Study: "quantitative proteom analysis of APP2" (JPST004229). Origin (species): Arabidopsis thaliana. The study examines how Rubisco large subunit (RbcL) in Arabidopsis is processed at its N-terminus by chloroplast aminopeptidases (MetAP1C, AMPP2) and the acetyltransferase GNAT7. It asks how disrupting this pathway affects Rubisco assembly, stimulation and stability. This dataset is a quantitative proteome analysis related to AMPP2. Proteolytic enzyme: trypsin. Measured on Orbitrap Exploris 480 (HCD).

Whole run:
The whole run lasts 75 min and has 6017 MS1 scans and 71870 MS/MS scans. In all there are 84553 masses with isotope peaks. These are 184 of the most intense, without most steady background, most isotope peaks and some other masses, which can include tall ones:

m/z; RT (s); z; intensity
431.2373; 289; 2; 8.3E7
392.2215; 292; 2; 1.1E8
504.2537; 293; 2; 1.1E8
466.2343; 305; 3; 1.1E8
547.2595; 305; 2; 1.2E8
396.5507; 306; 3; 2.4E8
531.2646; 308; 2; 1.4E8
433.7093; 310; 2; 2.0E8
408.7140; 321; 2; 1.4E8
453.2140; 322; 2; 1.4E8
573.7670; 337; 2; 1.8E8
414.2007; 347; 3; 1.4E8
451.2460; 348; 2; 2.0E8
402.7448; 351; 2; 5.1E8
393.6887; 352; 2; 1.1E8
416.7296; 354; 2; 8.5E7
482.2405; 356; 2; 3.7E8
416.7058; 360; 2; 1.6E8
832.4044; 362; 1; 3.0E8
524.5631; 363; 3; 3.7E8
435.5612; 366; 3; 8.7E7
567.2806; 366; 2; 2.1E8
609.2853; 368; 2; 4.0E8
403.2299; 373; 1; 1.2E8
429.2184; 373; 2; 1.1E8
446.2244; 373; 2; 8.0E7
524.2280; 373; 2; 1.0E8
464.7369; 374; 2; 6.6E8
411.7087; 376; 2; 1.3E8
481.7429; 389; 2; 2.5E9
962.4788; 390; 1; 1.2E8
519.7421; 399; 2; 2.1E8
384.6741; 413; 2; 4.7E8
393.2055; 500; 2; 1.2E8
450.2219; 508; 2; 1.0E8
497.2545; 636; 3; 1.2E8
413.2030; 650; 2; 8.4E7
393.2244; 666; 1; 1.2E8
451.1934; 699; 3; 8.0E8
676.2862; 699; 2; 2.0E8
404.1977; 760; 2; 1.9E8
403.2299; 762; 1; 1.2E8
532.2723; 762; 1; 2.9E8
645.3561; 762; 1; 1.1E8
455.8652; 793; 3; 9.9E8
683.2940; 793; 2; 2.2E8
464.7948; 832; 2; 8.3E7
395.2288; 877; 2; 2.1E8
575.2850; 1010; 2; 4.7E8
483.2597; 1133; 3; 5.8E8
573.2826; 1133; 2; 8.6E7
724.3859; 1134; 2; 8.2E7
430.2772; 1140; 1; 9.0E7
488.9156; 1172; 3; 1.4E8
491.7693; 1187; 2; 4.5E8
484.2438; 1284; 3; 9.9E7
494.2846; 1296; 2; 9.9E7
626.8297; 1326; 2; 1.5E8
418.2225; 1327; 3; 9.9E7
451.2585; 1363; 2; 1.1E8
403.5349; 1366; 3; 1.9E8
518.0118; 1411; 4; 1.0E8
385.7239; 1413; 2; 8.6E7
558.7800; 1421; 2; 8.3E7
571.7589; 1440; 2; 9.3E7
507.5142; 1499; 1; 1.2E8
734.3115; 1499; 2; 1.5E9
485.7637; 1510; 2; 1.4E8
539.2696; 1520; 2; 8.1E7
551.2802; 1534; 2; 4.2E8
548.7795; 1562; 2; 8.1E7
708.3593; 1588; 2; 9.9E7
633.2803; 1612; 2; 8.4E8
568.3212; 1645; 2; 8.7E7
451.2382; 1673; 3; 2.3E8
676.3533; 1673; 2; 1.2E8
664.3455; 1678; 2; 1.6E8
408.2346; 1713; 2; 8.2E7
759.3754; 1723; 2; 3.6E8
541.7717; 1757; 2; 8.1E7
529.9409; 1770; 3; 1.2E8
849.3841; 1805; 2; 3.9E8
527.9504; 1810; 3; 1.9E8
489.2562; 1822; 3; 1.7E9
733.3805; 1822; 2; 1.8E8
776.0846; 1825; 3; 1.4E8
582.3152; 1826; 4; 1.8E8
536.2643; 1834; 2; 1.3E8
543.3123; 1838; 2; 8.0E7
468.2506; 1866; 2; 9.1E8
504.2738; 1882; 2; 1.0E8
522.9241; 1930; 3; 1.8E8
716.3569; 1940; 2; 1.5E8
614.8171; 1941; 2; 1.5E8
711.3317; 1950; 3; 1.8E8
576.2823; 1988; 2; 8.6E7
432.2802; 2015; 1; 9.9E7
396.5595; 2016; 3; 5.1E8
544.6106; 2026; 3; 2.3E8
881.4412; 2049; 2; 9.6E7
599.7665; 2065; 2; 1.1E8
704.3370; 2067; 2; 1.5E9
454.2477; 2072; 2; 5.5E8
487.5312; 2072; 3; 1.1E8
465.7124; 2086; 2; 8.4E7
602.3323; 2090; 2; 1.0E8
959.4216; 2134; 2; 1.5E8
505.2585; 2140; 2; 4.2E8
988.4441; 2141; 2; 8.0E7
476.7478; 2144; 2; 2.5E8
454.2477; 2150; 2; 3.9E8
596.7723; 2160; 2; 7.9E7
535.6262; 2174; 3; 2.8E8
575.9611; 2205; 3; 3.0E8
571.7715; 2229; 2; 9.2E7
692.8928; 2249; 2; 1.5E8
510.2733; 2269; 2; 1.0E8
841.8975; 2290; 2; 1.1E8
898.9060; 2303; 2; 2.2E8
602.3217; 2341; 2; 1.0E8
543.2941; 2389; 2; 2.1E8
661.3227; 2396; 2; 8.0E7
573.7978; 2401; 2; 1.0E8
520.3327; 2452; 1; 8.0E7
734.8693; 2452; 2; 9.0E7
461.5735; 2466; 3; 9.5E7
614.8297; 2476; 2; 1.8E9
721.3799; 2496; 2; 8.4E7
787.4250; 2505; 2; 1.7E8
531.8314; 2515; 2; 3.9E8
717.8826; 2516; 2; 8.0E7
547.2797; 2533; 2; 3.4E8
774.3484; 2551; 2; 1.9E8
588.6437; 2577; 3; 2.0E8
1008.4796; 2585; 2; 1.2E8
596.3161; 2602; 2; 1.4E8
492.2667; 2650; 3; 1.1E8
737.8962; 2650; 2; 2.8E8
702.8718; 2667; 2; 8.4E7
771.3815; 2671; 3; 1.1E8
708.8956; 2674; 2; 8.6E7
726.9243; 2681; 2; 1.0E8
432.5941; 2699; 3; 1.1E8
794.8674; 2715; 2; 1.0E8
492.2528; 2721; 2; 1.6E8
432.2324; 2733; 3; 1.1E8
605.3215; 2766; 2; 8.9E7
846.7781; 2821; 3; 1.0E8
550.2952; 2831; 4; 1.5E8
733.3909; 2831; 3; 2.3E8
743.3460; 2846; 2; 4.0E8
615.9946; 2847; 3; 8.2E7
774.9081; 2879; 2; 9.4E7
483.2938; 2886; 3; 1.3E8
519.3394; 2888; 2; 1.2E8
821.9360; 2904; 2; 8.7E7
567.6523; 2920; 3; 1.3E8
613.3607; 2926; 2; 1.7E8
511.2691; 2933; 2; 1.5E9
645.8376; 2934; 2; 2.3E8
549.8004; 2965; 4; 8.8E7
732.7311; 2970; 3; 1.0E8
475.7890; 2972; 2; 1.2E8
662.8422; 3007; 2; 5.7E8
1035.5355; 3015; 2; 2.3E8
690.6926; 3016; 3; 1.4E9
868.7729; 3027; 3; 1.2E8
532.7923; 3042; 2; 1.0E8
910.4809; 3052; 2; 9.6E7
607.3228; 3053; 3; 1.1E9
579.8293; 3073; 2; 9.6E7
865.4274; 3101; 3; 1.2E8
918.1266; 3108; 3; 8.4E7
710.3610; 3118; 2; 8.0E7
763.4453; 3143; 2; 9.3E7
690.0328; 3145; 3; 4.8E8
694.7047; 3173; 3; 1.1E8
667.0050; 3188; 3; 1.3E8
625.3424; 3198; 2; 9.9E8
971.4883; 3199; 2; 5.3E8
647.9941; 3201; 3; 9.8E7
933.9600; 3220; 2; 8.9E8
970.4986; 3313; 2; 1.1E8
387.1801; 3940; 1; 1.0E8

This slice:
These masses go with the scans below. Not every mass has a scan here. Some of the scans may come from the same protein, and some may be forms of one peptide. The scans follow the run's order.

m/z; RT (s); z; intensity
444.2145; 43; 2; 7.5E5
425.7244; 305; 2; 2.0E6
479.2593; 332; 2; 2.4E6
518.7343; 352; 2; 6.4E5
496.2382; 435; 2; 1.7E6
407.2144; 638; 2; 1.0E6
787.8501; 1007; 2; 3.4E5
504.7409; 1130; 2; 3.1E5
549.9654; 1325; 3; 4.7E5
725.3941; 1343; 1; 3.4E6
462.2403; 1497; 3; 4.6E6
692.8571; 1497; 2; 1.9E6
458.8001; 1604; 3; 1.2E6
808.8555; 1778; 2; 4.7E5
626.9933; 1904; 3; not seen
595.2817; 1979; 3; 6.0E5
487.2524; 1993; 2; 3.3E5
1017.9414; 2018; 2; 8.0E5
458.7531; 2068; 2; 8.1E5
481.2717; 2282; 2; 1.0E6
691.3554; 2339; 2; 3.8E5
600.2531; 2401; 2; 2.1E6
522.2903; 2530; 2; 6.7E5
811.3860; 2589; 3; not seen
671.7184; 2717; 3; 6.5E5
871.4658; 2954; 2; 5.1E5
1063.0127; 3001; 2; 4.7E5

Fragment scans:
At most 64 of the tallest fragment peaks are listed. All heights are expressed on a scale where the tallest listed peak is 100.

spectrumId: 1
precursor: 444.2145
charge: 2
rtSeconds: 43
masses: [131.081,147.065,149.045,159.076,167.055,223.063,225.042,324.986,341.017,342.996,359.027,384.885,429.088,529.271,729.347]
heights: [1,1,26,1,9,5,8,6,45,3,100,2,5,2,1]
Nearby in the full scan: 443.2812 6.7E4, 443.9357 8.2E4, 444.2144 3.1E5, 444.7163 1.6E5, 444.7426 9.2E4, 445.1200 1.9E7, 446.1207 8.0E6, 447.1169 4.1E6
Leading candidate: SAAEPQER
Conf.: good
Not ruled out: none
Protein: 3-isopropylmalate dehydratase small subunit 1 (SSU1, Q9ZW85)
Assignments: a2 131.081; b2 159.076; y4 529.271; y6 729.347

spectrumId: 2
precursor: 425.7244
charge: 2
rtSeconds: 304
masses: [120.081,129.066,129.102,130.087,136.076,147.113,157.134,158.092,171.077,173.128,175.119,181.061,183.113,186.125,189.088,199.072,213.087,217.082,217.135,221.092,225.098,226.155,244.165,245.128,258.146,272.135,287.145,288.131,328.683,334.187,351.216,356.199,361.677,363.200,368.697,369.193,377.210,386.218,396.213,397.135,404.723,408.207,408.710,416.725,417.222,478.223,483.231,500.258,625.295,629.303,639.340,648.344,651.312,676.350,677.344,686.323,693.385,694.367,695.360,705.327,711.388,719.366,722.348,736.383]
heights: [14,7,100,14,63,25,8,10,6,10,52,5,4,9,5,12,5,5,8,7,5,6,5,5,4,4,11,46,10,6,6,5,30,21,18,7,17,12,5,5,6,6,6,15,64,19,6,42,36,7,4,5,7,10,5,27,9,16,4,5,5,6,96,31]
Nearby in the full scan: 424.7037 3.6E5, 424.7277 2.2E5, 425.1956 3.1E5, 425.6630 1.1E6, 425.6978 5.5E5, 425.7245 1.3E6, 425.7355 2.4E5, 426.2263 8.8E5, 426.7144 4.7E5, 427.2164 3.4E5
Leading candidate: KPFDSTR
Conf.: good
Not ruled out: none
Protein: Protein STRUBBELIG-RECEPTOR FAMILY 7 (SRF7, Q9LUL4) (or a close relative)
Assignments: imm F 120.081; y1-17 158.092; y1 175.119; b2 226.155; b3-17 356.199; y6(2+) 361.677; y3 363.200; parent-18(2+) 416.725; y4 478.223; y5 625.295; y6-17 705.327; y6 722.348

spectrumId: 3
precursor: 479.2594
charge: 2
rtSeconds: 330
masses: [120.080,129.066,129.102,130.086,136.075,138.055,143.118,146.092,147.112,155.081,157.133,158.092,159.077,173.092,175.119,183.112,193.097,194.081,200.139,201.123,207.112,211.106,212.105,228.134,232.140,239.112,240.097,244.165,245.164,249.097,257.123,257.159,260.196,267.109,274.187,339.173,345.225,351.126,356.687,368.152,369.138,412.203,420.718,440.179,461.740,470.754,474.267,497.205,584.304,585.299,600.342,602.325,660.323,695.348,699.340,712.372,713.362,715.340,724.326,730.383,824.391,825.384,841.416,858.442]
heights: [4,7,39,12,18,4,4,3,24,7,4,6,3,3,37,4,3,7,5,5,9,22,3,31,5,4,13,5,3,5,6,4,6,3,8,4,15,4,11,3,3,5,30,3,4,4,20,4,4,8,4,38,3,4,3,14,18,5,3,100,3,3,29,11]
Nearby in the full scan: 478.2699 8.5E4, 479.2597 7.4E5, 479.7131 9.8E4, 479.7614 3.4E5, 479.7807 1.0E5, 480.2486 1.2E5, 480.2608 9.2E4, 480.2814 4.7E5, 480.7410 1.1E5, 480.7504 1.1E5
Leading candidate: VQQQEAVR
Conf.: firm
Not ruled out: none
Protein: Beta-carotene isomerase D27-like C-terminal domain-containing protein (C24_LOCUS5358, A0A5S9WS17)
Assignments: y1-17 158.092; y1 175.119; a2 200.139; b2-17 211.106; b2 228.134; int QQ 257.123; y2-17 257.159; y2 274.187; y3 345.225; y6-18(2+) 356.687; y7-18(2+) 420.718; y4 474.267; y5-17 585.299; y5 602.325; y6-18 712.372; y6-17 713.362; y6 730.383; y7-17 841.416; y7 858.442

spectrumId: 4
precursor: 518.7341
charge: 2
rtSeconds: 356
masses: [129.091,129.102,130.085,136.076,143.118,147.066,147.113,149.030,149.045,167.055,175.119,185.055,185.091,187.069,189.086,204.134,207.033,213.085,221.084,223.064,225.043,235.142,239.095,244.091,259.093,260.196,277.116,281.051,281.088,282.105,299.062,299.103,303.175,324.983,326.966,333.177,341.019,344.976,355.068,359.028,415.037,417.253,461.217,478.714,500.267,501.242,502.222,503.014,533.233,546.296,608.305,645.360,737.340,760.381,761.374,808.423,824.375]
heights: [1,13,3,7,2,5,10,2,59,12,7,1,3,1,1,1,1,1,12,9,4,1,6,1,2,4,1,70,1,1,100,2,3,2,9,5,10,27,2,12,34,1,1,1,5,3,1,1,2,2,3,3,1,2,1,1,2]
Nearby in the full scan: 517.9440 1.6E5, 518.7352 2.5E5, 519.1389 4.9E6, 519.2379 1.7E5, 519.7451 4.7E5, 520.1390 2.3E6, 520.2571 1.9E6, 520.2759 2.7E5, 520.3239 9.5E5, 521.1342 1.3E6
Leading candidate: DPSESM[+15.9949]QVK
Conf.: good
Not ruled out: none
Protein: Acyl-CoA-binding domain-containing protein 4 (ACBP4, Q9MA55)
Assignments: y1-18 129.102; y1-17 130.085; y1 147.113; a2 185.091; b2 213.085; b3-18 282.105; y8(2+) 461.217; y5 608.305; y6 737.340; y7-64 760.381; y7 824.375

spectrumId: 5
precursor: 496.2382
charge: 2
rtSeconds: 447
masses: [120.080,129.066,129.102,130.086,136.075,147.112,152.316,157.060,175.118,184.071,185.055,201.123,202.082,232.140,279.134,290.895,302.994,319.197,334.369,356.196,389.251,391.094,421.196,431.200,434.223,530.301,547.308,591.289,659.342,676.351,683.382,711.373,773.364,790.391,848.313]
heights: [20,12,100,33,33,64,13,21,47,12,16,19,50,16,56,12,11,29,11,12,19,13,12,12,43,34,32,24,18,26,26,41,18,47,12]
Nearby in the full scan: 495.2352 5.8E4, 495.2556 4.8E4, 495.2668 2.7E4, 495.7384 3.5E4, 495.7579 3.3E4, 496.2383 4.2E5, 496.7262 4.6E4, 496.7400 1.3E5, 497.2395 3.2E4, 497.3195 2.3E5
Leading candidate: SNNELDATK
Conf.: firm
Not ruled out: none
Protein: Bifunctional dTDP-4-dehydrorhamnose 3,5-epimerase/dTDP-4-dehydrorhamnose reductase (NRS/ER, Q9LQ04)
Assignments: y1-18 129.102; y1-17 130.086; y1 147.112; b2-18 184.071; b2-17 185.055; b2 202.082; y3 319.197; y4 434.223; y5 547.308; y6 676.351; y7-17 773.364; y7 790.391

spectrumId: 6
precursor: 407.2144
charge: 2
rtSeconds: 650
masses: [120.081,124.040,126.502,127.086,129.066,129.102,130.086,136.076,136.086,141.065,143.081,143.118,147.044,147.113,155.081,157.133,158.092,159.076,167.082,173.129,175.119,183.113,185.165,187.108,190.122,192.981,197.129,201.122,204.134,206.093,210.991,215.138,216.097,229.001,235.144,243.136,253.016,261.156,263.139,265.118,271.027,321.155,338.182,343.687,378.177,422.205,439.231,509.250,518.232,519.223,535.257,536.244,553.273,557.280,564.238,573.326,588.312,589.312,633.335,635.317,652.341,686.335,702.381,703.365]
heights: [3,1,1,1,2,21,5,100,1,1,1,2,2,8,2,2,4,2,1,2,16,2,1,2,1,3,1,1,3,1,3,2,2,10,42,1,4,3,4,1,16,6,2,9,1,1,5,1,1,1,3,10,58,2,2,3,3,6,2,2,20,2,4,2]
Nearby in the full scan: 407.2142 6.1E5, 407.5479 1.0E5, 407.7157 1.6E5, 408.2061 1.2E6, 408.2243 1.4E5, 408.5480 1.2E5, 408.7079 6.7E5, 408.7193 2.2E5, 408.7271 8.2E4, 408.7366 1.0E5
Leading candidate: unknown

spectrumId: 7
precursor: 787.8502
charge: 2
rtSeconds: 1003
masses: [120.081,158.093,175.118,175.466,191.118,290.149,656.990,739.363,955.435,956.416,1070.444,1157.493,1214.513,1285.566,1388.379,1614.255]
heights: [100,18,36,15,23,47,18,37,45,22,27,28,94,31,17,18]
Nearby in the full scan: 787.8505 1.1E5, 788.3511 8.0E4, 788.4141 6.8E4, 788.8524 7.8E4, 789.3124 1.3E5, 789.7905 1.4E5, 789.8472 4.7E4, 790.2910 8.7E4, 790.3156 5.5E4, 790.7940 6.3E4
Leading candidate: AAFAGSDSETTSSTSR
Conf.: good
Not ruled out: none
Protein: Catalytic/ hydrolase (At2g35440, Q682E0)
Assignments: imm F 120.081; y1-17 158.093; y1 175.118; b3 290.149; y7 739.363; y9 955.435; y10 1070.444; y11 1157.493; y12 1214.513; y13 1285.566

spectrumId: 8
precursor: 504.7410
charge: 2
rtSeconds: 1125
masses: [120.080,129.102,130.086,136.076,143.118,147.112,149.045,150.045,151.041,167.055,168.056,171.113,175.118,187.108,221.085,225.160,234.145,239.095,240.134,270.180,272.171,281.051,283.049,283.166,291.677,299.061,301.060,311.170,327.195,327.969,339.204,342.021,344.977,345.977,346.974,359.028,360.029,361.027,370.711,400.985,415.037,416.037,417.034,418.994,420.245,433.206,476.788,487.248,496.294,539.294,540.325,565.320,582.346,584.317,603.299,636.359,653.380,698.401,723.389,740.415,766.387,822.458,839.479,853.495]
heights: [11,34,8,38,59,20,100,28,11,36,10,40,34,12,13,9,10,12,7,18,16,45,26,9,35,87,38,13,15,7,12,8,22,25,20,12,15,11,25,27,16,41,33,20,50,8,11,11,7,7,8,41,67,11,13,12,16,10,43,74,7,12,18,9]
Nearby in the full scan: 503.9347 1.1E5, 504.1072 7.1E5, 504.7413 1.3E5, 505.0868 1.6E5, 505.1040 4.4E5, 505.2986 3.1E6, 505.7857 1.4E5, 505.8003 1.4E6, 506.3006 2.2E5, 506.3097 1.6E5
Leading candidate: QNYGIEER
Conf.: good
Not ruled out: none
Protein: ATPase 3, plasma membrane-type (AHA3, P20431)
Assignments: imm Y 136.076; y1 175.118; y3 433.206; y5 603.299; y6 766.387
Further peaks fit a co-eluting peptide: GLVSAPGRPR/2 at m/z 505.30, with b2 171.113; b3 270.180; y2 272.171; y5 582.346; y6 653.380; y7 740.415; y8 839.479

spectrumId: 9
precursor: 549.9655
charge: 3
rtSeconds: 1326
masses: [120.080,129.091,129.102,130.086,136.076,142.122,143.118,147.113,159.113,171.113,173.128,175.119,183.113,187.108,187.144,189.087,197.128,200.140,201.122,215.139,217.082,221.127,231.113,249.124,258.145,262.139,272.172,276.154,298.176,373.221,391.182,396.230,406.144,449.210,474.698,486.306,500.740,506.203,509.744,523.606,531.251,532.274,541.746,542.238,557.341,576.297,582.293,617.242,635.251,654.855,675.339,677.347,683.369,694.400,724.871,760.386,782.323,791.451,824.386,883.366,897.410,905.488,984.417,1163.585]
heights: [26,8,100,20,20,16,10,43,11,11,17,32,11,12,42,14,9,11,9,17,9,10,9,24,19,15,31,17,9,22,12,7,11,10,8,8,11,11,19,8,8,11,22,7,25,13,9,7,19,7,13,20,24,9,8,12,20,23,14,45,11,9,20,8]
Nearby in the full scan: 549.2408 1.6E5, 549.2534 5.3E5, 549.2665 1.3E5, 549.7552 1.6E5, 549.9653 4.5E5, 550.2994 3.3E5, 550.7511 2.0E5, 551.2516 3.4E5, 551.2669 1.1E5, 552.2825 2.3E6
Leading candidate: KAVSIQGHETEVPPR
Conf.: fair
Not ruled out: none
Protein: Kinesin-like protein (AT9943_LOCUS1737, A0A7G2DY45), if the peptide is right
Assignments: y1 175.119; b2-17 183.113; b2 200.140; y2 272.172; b11-17(2+) 582.293; y12(2+) 675.339; y13(2+) 724.871; y14(2+) 760.386; b11-17 1163.585
Further peaks fit a co-eluting peptide: LTTFEDDEK/2 at m/z 549.25, with y1 147.113; b2 215.139; y2 276.154; y3 391.182; y4 506.203; y5 635.251; y7 883.366; y8 984.417

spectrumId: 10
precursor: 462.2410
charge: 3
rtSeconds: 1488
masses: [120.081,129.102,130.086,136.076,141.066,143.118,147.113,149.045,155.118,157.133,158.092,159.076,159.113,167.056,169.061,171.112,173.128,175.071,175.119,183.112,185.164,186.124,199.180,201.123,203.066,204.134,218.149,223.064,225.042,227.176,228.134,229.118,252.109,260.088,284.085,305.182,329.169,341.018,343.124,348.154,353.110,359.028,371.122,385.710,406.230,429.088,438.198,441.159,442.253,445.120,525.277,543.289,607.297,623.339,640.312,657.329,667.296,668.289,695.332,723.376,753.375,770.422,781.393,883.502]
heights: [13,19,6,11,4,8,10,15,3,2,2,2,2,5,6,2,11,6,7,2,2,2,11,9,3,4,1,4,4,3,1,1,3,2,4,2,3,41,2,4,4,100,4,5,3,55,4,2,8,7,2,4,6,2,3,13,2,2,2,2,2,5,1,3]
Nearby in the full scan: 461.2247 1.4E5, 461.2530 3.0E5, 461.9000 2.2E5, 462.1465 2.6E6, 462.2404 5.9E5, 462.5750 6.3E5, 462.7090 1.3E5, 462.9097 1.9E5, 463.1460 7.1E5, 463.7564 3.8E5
Leading candidate: EGDSILINHTTGK
Conf.: firm
Not ruled out: none
Protein: 3-isopropylmalate dehydratase small subunit 1 (SSU1, Q9ZW85)
Assignments: y1-18 129.102; y1-17 130.086; y1 147.113; a2 159.076; b2-18 169.061; y2-18 186.124; y2 204.134; b3-18 284.085; y3 305.182; y6(2+) 329.169; b4-18 371.122; y7(2+) 385.710; y4 406.230; y8(2+) 442.253; y5-18 525.277; y5 543.289; y6 657.329; y7 770.422; y8 883.502

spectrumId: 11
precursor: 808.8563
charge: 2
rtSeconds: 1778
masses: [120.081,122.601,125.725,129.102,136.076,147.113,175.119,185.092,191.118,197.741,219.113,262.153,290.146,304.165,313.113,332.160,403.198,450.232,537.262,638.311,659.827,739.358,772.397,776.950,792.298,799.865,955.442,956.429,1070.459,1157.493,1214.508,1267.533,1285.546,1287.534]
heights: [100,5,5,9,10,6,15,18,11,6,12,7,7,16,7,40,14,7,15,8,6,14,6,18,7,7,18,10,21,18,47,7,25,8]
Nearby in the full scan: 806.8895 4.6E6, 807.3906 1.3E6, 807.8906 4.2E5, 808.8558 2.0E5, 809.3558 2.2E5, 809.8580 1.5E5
Relative to scan 7, the neutral mass is about 42.01 Da heavier. Recurring here: scan 7's y1, y7, y9, y10, y11, y12 and y13. Moved by the same mass: that scan's b3 to 332.160.
Leading candidate: [+42.0106]-AAFAGSDSETTSSTSR
Conf.: firm
Not ruled out: none
Protein: Catalytic/ hydrolase (At2g35440, Q682E0)
Assignments: imm F 120.081; y1 175.119; b2 185.092; int AF-28 191.118; int AF 219.113; y2 262.153; a3 304.165; b3 332.160; b4 403.198; y4 450.232; y5 537.262; y6 638.311; y7 739.358; y9 955.442; y10 1070.459; y11 1157.493; y12 1214.508; y13-18 1267.533; y13 1285.546

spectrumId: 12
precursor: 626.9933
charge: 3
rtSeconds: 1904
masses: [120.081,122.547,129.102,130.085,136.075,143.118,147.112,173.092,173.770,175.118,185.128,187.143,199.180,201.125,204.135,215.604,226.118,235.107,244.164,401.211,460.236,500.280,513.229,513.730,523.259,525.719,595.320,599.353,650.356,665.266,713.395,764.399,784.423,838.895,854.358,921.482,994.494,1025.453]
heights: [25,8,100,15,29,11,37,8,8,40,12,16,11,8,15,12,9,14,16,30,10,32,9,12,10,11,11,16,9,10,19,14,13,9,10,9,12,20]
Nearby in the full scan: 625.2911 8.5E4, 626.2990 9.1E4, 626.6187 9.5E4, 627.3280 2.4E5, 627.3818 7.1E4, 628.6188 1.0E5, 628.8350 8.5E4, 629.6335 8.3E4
Leading candidate: TLHGLQNTETANVVPER
Conf.: firm
Not ruled out: none
Protein: ATPase 3, plasma membrane-type (AHA3, P20431)
Assignments: y1 175.118; a2 187.143; y3 401.211; y4 500.280; y5 599.353; b6 650.356; y6 713.395; b7 764.399; y7 784.423; b9 994.494

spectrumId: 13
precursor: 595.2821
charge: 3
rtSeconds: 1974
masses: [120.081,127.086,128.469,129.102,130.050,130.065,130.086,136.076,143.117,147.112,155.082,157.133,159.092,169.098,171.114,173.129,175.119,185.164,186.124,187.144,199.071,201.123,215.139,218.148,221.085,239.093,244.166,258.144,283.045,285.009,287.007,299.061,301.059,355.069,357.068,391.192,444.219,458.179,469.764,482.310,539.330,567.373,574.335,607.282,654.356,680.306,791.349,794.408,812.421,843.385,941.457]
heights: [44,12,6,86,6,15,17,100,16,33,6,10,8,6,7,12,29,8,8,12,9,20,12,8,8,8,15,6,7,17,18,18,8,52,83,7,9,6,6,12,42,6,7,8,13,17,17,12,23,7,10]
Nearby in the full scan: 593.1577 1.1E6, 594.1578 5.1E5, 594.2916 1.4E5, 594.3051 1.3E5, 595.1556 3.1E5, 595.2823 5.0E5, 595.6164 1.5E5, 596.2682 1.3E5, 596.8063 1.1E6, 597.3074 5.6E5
Leading candidate: KM[+15.9949]EQFYEGTDGPPLR
Conf.: firm
Not ruled out: none
Protein: Ribonuclease J (RNJ, Q84W56)
Assignments: imm F 120.081; imm Y 136.076; y1 175.119; y4 482.310; y5 539.330; y6 654.356; b5 680.306; y8-18 794.408; y8 812.421; y9 941.457

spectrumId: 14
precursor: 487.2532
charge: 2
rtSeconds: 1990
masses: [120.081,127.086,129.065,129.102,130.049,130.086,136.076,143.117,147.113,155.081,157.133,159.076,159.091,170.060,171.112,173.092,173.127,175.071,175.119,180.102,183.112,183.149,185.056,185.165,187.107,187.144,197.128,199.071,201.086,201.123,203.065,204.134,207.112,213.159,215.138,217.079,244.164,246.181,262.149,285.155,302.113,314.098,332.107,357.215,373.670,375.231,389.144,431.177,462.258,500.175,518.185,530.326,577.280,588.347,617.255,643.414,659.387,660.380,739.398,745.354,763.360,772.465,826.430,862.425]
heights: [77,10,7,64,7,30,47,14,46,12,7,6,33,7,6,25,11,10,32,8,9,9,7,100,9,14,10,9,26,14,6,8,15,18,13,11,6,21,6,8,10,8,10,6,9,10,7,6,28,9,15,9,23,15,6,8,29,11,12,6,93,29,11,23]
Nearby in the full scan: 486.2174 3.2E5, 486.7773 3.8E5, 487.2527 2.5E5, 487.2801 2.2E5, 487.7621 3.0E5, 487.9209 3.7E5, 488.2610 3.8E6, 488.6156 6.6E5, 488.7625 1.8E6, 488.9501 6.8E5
Leading candidate: FSSFSTGLK
Conf.: good
Not ruled out: none
Protein: hypothetical protein (AT9943_LOCUS14067, A0A7G2ESL0)
Assignments: imm F 120.081; y1-18 129.102; y1-17 130.086; y1 147.113; y4-17(2+) 201.123; a2 207.112; y7 739.398; y8 826.430

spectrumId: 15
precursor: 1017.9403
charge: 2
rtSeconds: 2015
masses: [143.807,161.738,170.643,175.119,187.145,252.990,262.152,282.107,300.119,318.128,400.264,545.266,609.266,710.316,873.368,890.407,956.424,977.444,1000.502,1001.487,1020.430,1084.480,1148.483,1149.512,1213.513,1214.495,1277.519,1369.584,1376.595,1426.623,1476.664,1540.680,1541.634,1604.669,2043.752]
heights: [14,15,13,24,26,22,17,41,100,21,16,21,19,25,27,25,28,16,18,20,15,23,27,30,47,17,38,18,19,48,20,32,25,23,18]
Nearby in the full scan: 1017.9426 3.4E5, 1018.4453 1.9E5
Leading candidate: DTTLNGGVEQM[+15.9949]YTEM[+15.9949]ASR
Conf.: firm
Not ruled out: none
Protein: Large ribosomal subunit protein eL20x (RPL18AC, Q9LUD4)
Assignments: y1 175.119; y2 262.152; b3-18 300.119; b3 318.128; b5 545.266; y5 609.266; y6 710.316; y7 873.368; y8-64 956.424; y8 1020.430; y9-64 1084.480; y9 1148.483; y10-64 1213.513; y10 1277.519; y11 1376.595; b13 1426.623; y14-64 1540.680; y14 1604.669

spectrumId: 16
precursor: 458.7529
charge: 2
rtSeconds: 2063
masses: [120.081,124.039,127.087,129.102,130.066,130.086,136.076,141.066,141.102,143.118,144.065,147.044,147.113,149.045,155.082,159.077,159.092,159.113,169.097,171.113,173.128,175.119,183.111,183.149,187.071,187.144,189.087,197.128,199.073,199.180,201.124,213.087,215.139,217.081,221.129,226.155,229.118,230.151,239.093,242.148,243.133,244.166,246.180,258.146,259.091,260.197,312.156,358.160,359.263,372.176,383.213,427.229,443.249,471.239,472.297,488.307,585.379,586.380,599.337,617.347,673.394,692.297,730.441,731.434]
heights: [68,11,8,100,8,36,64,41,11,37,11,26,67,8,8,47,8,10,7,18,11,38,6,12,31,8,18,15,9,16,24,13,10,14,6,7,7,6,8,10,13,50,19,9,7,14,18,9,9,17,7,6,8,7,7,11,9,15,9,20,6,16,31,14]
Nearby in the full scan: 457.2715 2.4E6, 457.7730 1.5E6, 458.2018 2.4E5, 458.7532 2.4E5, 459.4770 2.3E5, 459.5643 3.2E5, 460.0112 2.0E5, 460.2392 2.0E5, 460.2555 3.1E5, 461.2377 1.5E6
Leading candidate: GELEEVLK
Conf.: good
Not ruled out: none
Protein: Ribonuclease J (RNJ, Q84W56)
Assignments: y1-18 129.102; y1-17 130.086; y1 147.113; a2 159.077; b2 187.071; y2 260.197; int EEV 358.160; y3 359.263; int ELE 372.176; y4 488.307; y5-18 599.337; y5 617.347; y6 730.441

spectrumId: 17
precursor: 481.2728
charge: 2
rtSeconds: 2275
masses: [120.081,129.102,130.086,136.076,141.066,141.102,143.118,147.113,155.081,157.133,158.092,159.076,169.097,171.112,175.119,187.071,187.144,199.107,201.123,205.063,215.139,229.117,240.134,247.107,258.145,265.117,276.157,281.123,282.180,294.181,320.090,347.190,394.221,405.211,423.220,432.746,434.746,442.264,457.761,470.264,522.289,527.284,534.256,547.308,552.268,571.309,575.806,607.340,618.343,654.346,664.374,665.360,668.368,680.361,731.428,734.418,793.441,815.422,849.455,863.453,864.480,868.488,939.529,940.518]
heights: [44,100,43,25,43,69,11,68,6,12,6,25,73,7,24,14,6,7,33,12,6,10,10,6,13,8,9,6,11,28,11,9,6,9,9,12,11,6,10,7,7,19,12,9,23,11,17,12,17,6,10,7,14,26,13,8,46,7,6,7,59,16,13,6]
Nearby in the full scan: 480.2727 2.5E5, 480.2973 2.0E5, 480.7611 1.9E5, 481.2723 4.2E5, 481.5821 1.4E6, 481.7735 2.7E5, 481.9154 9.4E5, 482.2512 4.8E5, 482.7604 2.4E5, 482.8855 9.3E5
Leading candidate: PALKEEFK
Conf.: firm
Not ruled out: none
Protein: Large ribosomal subunit protein uL5c (RPL5, O04603)
Assignments: imm F 120.081; y1-18 129.102; y1-17 130.086; a2 141.102; y1 147.113; b2 169.097; int KE-18 240.134; int KE 258.145; b3 282.180; y2 294.181; y3-18 405.211; y3 423.220; y7(2+) 432.746; int ALKE 442.264; b5-17 522.289; y4-18 534.256; y4 552.268; b6 668.368; y5 680.361; y6 793.441; b7 815.422; y7 864.480

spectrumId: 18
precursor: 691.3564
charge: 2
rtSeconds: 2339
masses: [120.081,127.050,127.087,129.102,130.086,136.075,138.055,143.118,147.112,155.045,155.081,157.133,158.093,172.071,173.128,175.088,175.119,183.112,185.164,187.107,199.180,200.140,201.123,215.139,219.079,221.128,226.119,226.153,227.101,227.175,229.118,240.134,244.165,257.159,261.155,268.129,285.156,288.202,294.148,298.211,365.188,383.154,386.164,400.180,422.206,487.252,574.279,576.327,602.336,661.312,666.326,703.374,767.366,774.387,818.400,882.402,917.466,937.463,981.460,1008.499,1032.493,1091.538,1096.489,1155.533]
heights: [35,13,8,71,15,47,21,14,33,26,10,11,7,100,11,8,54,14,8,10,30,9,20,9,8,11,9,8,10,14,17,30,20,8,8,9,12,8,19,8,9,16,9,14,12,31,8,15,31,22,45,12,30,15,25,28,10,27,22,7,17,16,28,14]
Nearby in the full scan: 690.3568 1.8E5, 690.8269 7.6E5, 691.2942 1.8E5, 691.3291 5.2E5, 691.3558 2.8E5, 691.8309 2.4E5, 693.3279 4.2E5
Leading candidate: LLAM[+15.9949]YLSSPENK
Conf.: firm
Not ruled out: none
Protein: Coatomer subunit epsilon-1 (At1g30630, Q9SA78)
Assignments: y1-18 129.102; y1-17 130.086; imm Y 136.075; y1 147.112; a2 199.180; b2 227.175; y2 261.155; b3 298.211; y4 487.252; y5 574.279; y6 661.312; b6-18 703.374; y7 774.387; y8 937.463; y10-64 1091.538; y10 1155.533
Further peaks fit a co-eluting peptide: GNIDVDTPFGAM[+15.9949]K/2 at m/z 690.83, with b2 172.071; b3 285.156; y2 294.148; b4 400.180; y4 422.206; y6 666.326; y8 882.402; y10 1096.489

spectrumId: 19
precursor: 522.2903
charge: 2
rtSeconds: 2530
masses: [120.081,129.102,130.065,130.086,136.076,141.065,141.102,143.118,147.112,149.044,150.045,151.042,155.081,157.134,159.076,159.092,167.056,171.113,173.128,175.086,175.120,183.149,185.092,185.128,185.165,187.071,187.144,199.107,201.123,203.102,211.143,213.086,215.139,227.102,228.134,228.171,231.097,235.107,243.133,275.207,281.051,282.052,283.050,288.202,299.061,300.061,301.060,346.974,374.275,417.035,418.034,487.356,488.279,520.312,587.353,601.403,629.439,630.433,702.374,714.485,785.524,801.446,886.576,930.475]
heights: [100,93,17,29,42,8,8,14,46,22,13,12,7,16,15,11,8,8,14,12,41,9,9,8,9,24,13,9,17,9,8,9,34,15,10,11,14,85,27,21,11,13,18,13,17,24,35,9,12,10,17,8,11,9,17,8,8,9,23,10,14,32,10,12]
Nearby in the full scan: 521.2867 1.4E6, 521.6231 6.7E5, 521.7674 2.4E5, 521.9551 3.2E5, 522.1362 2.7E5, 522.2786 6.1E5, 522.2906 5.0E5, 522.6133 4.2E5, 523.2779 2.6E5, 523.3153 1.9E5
Leading candidate: LEVDVAELR
Conf.: firm
Not ruled out: none
Protein: Acyl-CoA-binding domain-containing protein 4 (ACBP4, Q9MA55)
Assignments: y1 175.120; a2 215.139; b2 243.133; y2 288.202; y4 488.279; y5 587.353; y6 702.374; y7 801.446; y8 930.475
Further peaks fit a co-eluting peptide: DFGEETTALNIVKK/3 at m/z 522.28, with y1 147.112; y2 275.207; y3 374.275; y4 487.356; y5 601.403; y6 714.485; y7 785.524

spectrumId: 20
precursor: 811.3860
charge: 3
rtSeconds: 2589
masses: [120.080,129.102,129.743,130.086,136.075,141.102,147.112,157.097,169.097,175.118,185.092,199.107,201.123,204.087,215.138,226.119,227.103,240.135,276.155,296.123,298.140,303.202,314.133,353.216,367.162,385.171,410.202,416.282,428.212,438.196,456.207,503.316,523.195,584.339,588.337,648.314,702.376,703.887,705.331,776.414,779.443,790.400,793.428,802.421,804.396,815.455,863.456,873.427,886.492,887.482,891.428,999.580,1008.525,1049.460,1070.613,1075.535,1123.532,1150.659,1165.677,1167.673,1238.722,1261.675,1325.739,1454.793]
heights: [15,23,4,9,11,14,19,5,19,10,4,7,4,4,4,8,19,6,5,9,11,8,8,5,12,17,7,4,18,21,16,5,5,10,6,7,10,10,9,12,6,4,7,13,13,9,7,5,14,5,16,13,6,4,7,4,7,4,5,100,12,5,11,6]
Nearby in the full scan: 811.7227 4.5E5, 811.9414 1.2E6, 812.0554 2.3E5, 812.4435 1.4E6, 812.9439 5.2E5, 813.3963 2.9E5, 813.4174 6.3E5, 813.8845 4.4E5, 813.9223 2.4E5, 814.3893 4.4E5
Leading candidate: TRDFQGVSPSSFDGNGNYSIGVK
Conf.: firm
Not ruled out: none
Protein: Large ribosomal subunit protein uL5c (RPL5, O04603)
Assignments: imm F 120.080; y1-18 129.102; y1-17 130.086; imm Y 136.075; y1 147.112; y3 303.202; y4 416.282; y5 503.316; b5 648.314; b6 705.331; b7 804.396; b8-18 873.427; b8 891.428; y11 1123.532

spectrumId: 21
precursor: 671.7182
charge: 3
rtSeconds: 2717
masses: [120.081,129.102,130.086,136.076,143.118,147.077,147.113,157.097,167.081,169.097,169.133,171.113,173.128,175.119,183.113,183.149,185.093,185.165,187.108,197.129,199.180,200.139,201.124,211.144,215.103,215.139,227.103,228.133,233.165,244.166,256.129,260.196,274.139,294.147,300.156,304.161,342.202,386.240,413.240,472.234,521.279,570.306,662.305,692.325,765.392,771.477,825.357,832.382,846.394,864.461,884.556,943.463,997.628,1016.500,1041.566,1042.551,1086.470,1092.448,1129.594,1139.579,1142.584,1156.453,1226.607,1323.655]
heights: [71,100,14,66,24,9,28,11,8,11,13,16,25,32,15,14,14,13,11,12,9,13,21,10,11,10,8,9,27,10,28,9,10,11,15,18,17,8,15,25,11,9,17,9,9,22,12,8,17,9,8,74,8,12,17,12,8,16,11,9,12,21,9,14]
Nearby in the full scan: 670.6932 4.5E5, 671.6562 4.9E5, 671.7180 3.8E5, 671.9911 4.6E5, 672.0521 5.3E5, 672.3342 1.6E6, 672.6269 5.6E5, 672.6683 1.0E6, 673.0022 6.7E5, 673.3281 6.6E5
Leading candidate: GLEAAM[+15.9949]KDIALITGQKPIK
Conf.: good
Not ruled out: none
Protein: Large ribosomal subunit protein uL5c (RPL5, O04603)
Assignments: y1-18 129.102; y1-17 130.086; a2 143.118; y1 147.113; b2 171.113; y2 260.196; b3 300.156; y7(2+) 386.240; y7 771.477; b8 832.382; y8 884.556; y9 997.628; b10 1016.500; b11 1129.594

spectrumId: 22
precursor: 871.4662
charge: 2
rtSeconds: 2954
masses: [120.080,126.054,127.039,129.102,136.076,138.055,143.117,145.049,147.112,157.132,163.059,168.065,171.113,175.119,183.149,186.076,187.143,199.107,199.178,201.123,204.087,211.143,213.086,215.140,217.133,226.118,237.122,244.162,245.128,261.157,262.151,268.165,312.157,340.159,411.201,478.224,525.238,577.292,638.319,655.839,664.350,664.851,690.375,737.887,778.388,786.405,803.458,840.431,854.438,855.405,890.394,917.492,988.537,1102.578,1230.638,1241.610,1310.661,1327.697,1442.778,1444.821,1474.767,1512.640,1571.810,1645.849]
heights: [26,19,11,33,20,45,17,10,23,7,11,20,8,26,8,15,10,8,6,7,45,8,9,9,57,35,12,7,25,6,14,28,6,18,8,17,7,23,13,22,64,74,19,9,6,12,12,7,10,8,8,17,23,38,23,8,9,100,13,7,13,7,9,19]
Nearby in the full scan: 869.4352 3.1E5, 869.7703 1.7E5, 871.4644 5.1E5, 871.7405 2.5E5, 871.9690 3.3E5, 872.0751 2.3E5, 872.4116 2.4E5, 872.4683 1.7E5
Leading candidate: GLPFPQNANLIVSESR
Conf.: firm
Not ruled out: none
Protein: Insecticidal crystal toxin domain-containing protein (At1g13470, F4HQT8)
Assignments: imm F 120.080; a2 143.117; b2 171.113; y1 175.119; int LP-28 183.149; int LP 211.143; int PQ 226.118; y2-17 245.128; y2 262.151; b3 268.165; int PQN 340.159; y4 478.224; int PQNAN 525.238; y5 577.292; int PQNANL 638.319; y12-17(2+) 655.839; y12(2+) 664.350; y12(2+) isotope 664.851; y6 690.375; y13(2+) 737.887; y14(2+) 786.405; y7 803.458; y8 917.492; y9 988.537; y10 1102.578; y11 1230.638; y12-17 1310.661; y12 1327.697; y13 1474.767; y14 1571.810

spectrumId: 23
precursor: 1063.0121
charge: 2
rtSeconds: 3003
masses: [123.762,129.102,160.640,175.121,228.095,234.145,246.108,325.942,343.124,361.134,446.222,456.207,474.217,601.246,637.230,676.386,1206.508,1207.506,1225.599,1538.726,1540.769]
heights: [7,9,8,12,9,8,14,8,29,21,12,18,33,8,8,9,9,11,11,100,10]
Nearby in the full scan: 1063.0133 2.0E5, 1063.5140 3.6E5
Leading candidate: IDSSALPTDTADDFTEIVSK
Conf.: good
Not ruled out: none
Protein: Protein STRUBBELIG-RECEPTOR FAMILY 7 (SRF7, Q9LUL4)
Assignments: y1-18 129.102; y2 234.145; int SSA 246.108; int DSSA 361.134; a5 446.222; b5-18 456.207; b5 474.217; int PTDTAD 601.246; y6 676.386; y11 1225.599; y14 1538.726

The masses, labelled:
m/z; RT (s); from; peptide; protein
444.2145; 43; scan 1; SAAEPQER; SSU1
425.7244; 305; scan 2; KPFDSTR; SRF7 (or a close relative)
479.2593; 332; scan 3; VQQQEAVR; Beta-carotene isomerase D27-like C-terminal domain-containing protein (A0A5S9WS17)
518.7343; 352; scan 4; DPSESM[+15.9949]QVK; ACBP4
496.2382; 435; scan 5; SNNELDATK; NRS/ER
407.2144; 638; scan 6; unassigned; -
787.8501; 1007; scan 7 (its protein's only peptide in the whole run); AAFAGSDSETTSSTSR; Catalytic/ hydrolase (Q682E0) (rests on one peptide)
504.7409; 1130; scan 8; QNYGIEER; AHA3
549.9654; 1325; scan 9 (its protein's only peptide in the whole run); KAVSIQGHETEVPPR (uncertain); Kinesin-like protein (A0A7G2DY45), if the peptide is right (rests on one peptide)
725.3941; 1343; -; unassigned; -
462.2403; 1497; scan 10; EGDSILINHTTGK; SSU1
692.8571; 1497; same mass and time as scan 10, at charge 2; EGDSILINHTTGK; SSU1
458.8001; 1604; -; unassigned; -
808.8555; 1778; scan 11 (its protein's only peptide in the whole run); [+42.0106]-AAFAGSDSETTSSTSR; Catalytic/ hydrolase (Q682E0) (rests on one peptide)
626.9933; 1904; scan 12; TLHGLQNTETANVVPER; AHA3
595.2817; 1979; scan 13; KM[+15.9949]EQFYEGTDGPPLR; RNJ
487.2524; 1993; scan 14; FSSFSTGLK; hypothetical protein (A0A7G2ESL0)
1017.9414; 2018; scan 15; DTTLNGGVEQM[+15.9949]YTEM[+15.9949]ASR; RPL18AC
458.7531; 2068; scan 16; GELEEVLK; RNJ
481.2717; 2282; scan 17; PALKEEFK; RPL5
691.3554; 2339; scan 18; LLAM[+15.9949]YLSSPENK; At1g30630
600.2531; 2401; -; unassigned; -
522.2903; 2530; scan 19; LEVDVAELR; ACBP4
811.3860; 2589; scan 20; TRDFQGVSPSSFDGNGNYSIGVK; RPL5
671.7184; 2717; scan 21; GLEAAM[+15.9949]KDIALITGQKPIK; RPL5
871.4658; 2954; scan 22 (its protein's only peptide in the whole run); GLPFPQNANLIVSESR; Insecticidal crystal toxin domain-containing protein (F4HQT8) (rests on one peptide)
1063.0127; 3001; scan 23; IDSSALPTDTADDFTEIVSK; SRF7

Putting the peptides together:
- Scans 1 and 10: 2 peptides of 3-isopropylmalate dehydratase small subunit 1 (SSU1, Q9ZW85). These scans cover residues 60-67 and 205-217 of its 251 residues.
- Scans 2 and 23: 2 peptides of Protein STRUBBELIG-RECEPTOR FAMILY 7 (SRF7, Q9LUL4). These scans cover residues 449-468 and 618-624 of its 717 residues. 1 of the peptides could also come from a close relative.
- Scans 4 and 19: 2 peptides of Acyl-CoA-binding domain-containing protein 4 (ACBP4, Q9MA55). These scans cover residues 265-273 and 606-614 of its 668 residues.
- Scans 8 and 12: 2 peptides of ATPase 3, plasma membrane-type (AHA3, P20431). These scans cover residues 865-872 and 882-898 of its 949 residues.
- Scans 13 and 16: 2 peptides of Ribonuclease J (RNJ, Q84W56). These scans cover residues 97-111 and 476-483 of its 911 residues.
- Scans 17, 20 and 21: 3 peptides of Large ribosomal subunit protein uL5c (RPL5, O04603). These scans cover residues 69-76, 104-122 and 166-188 of its 262 residues.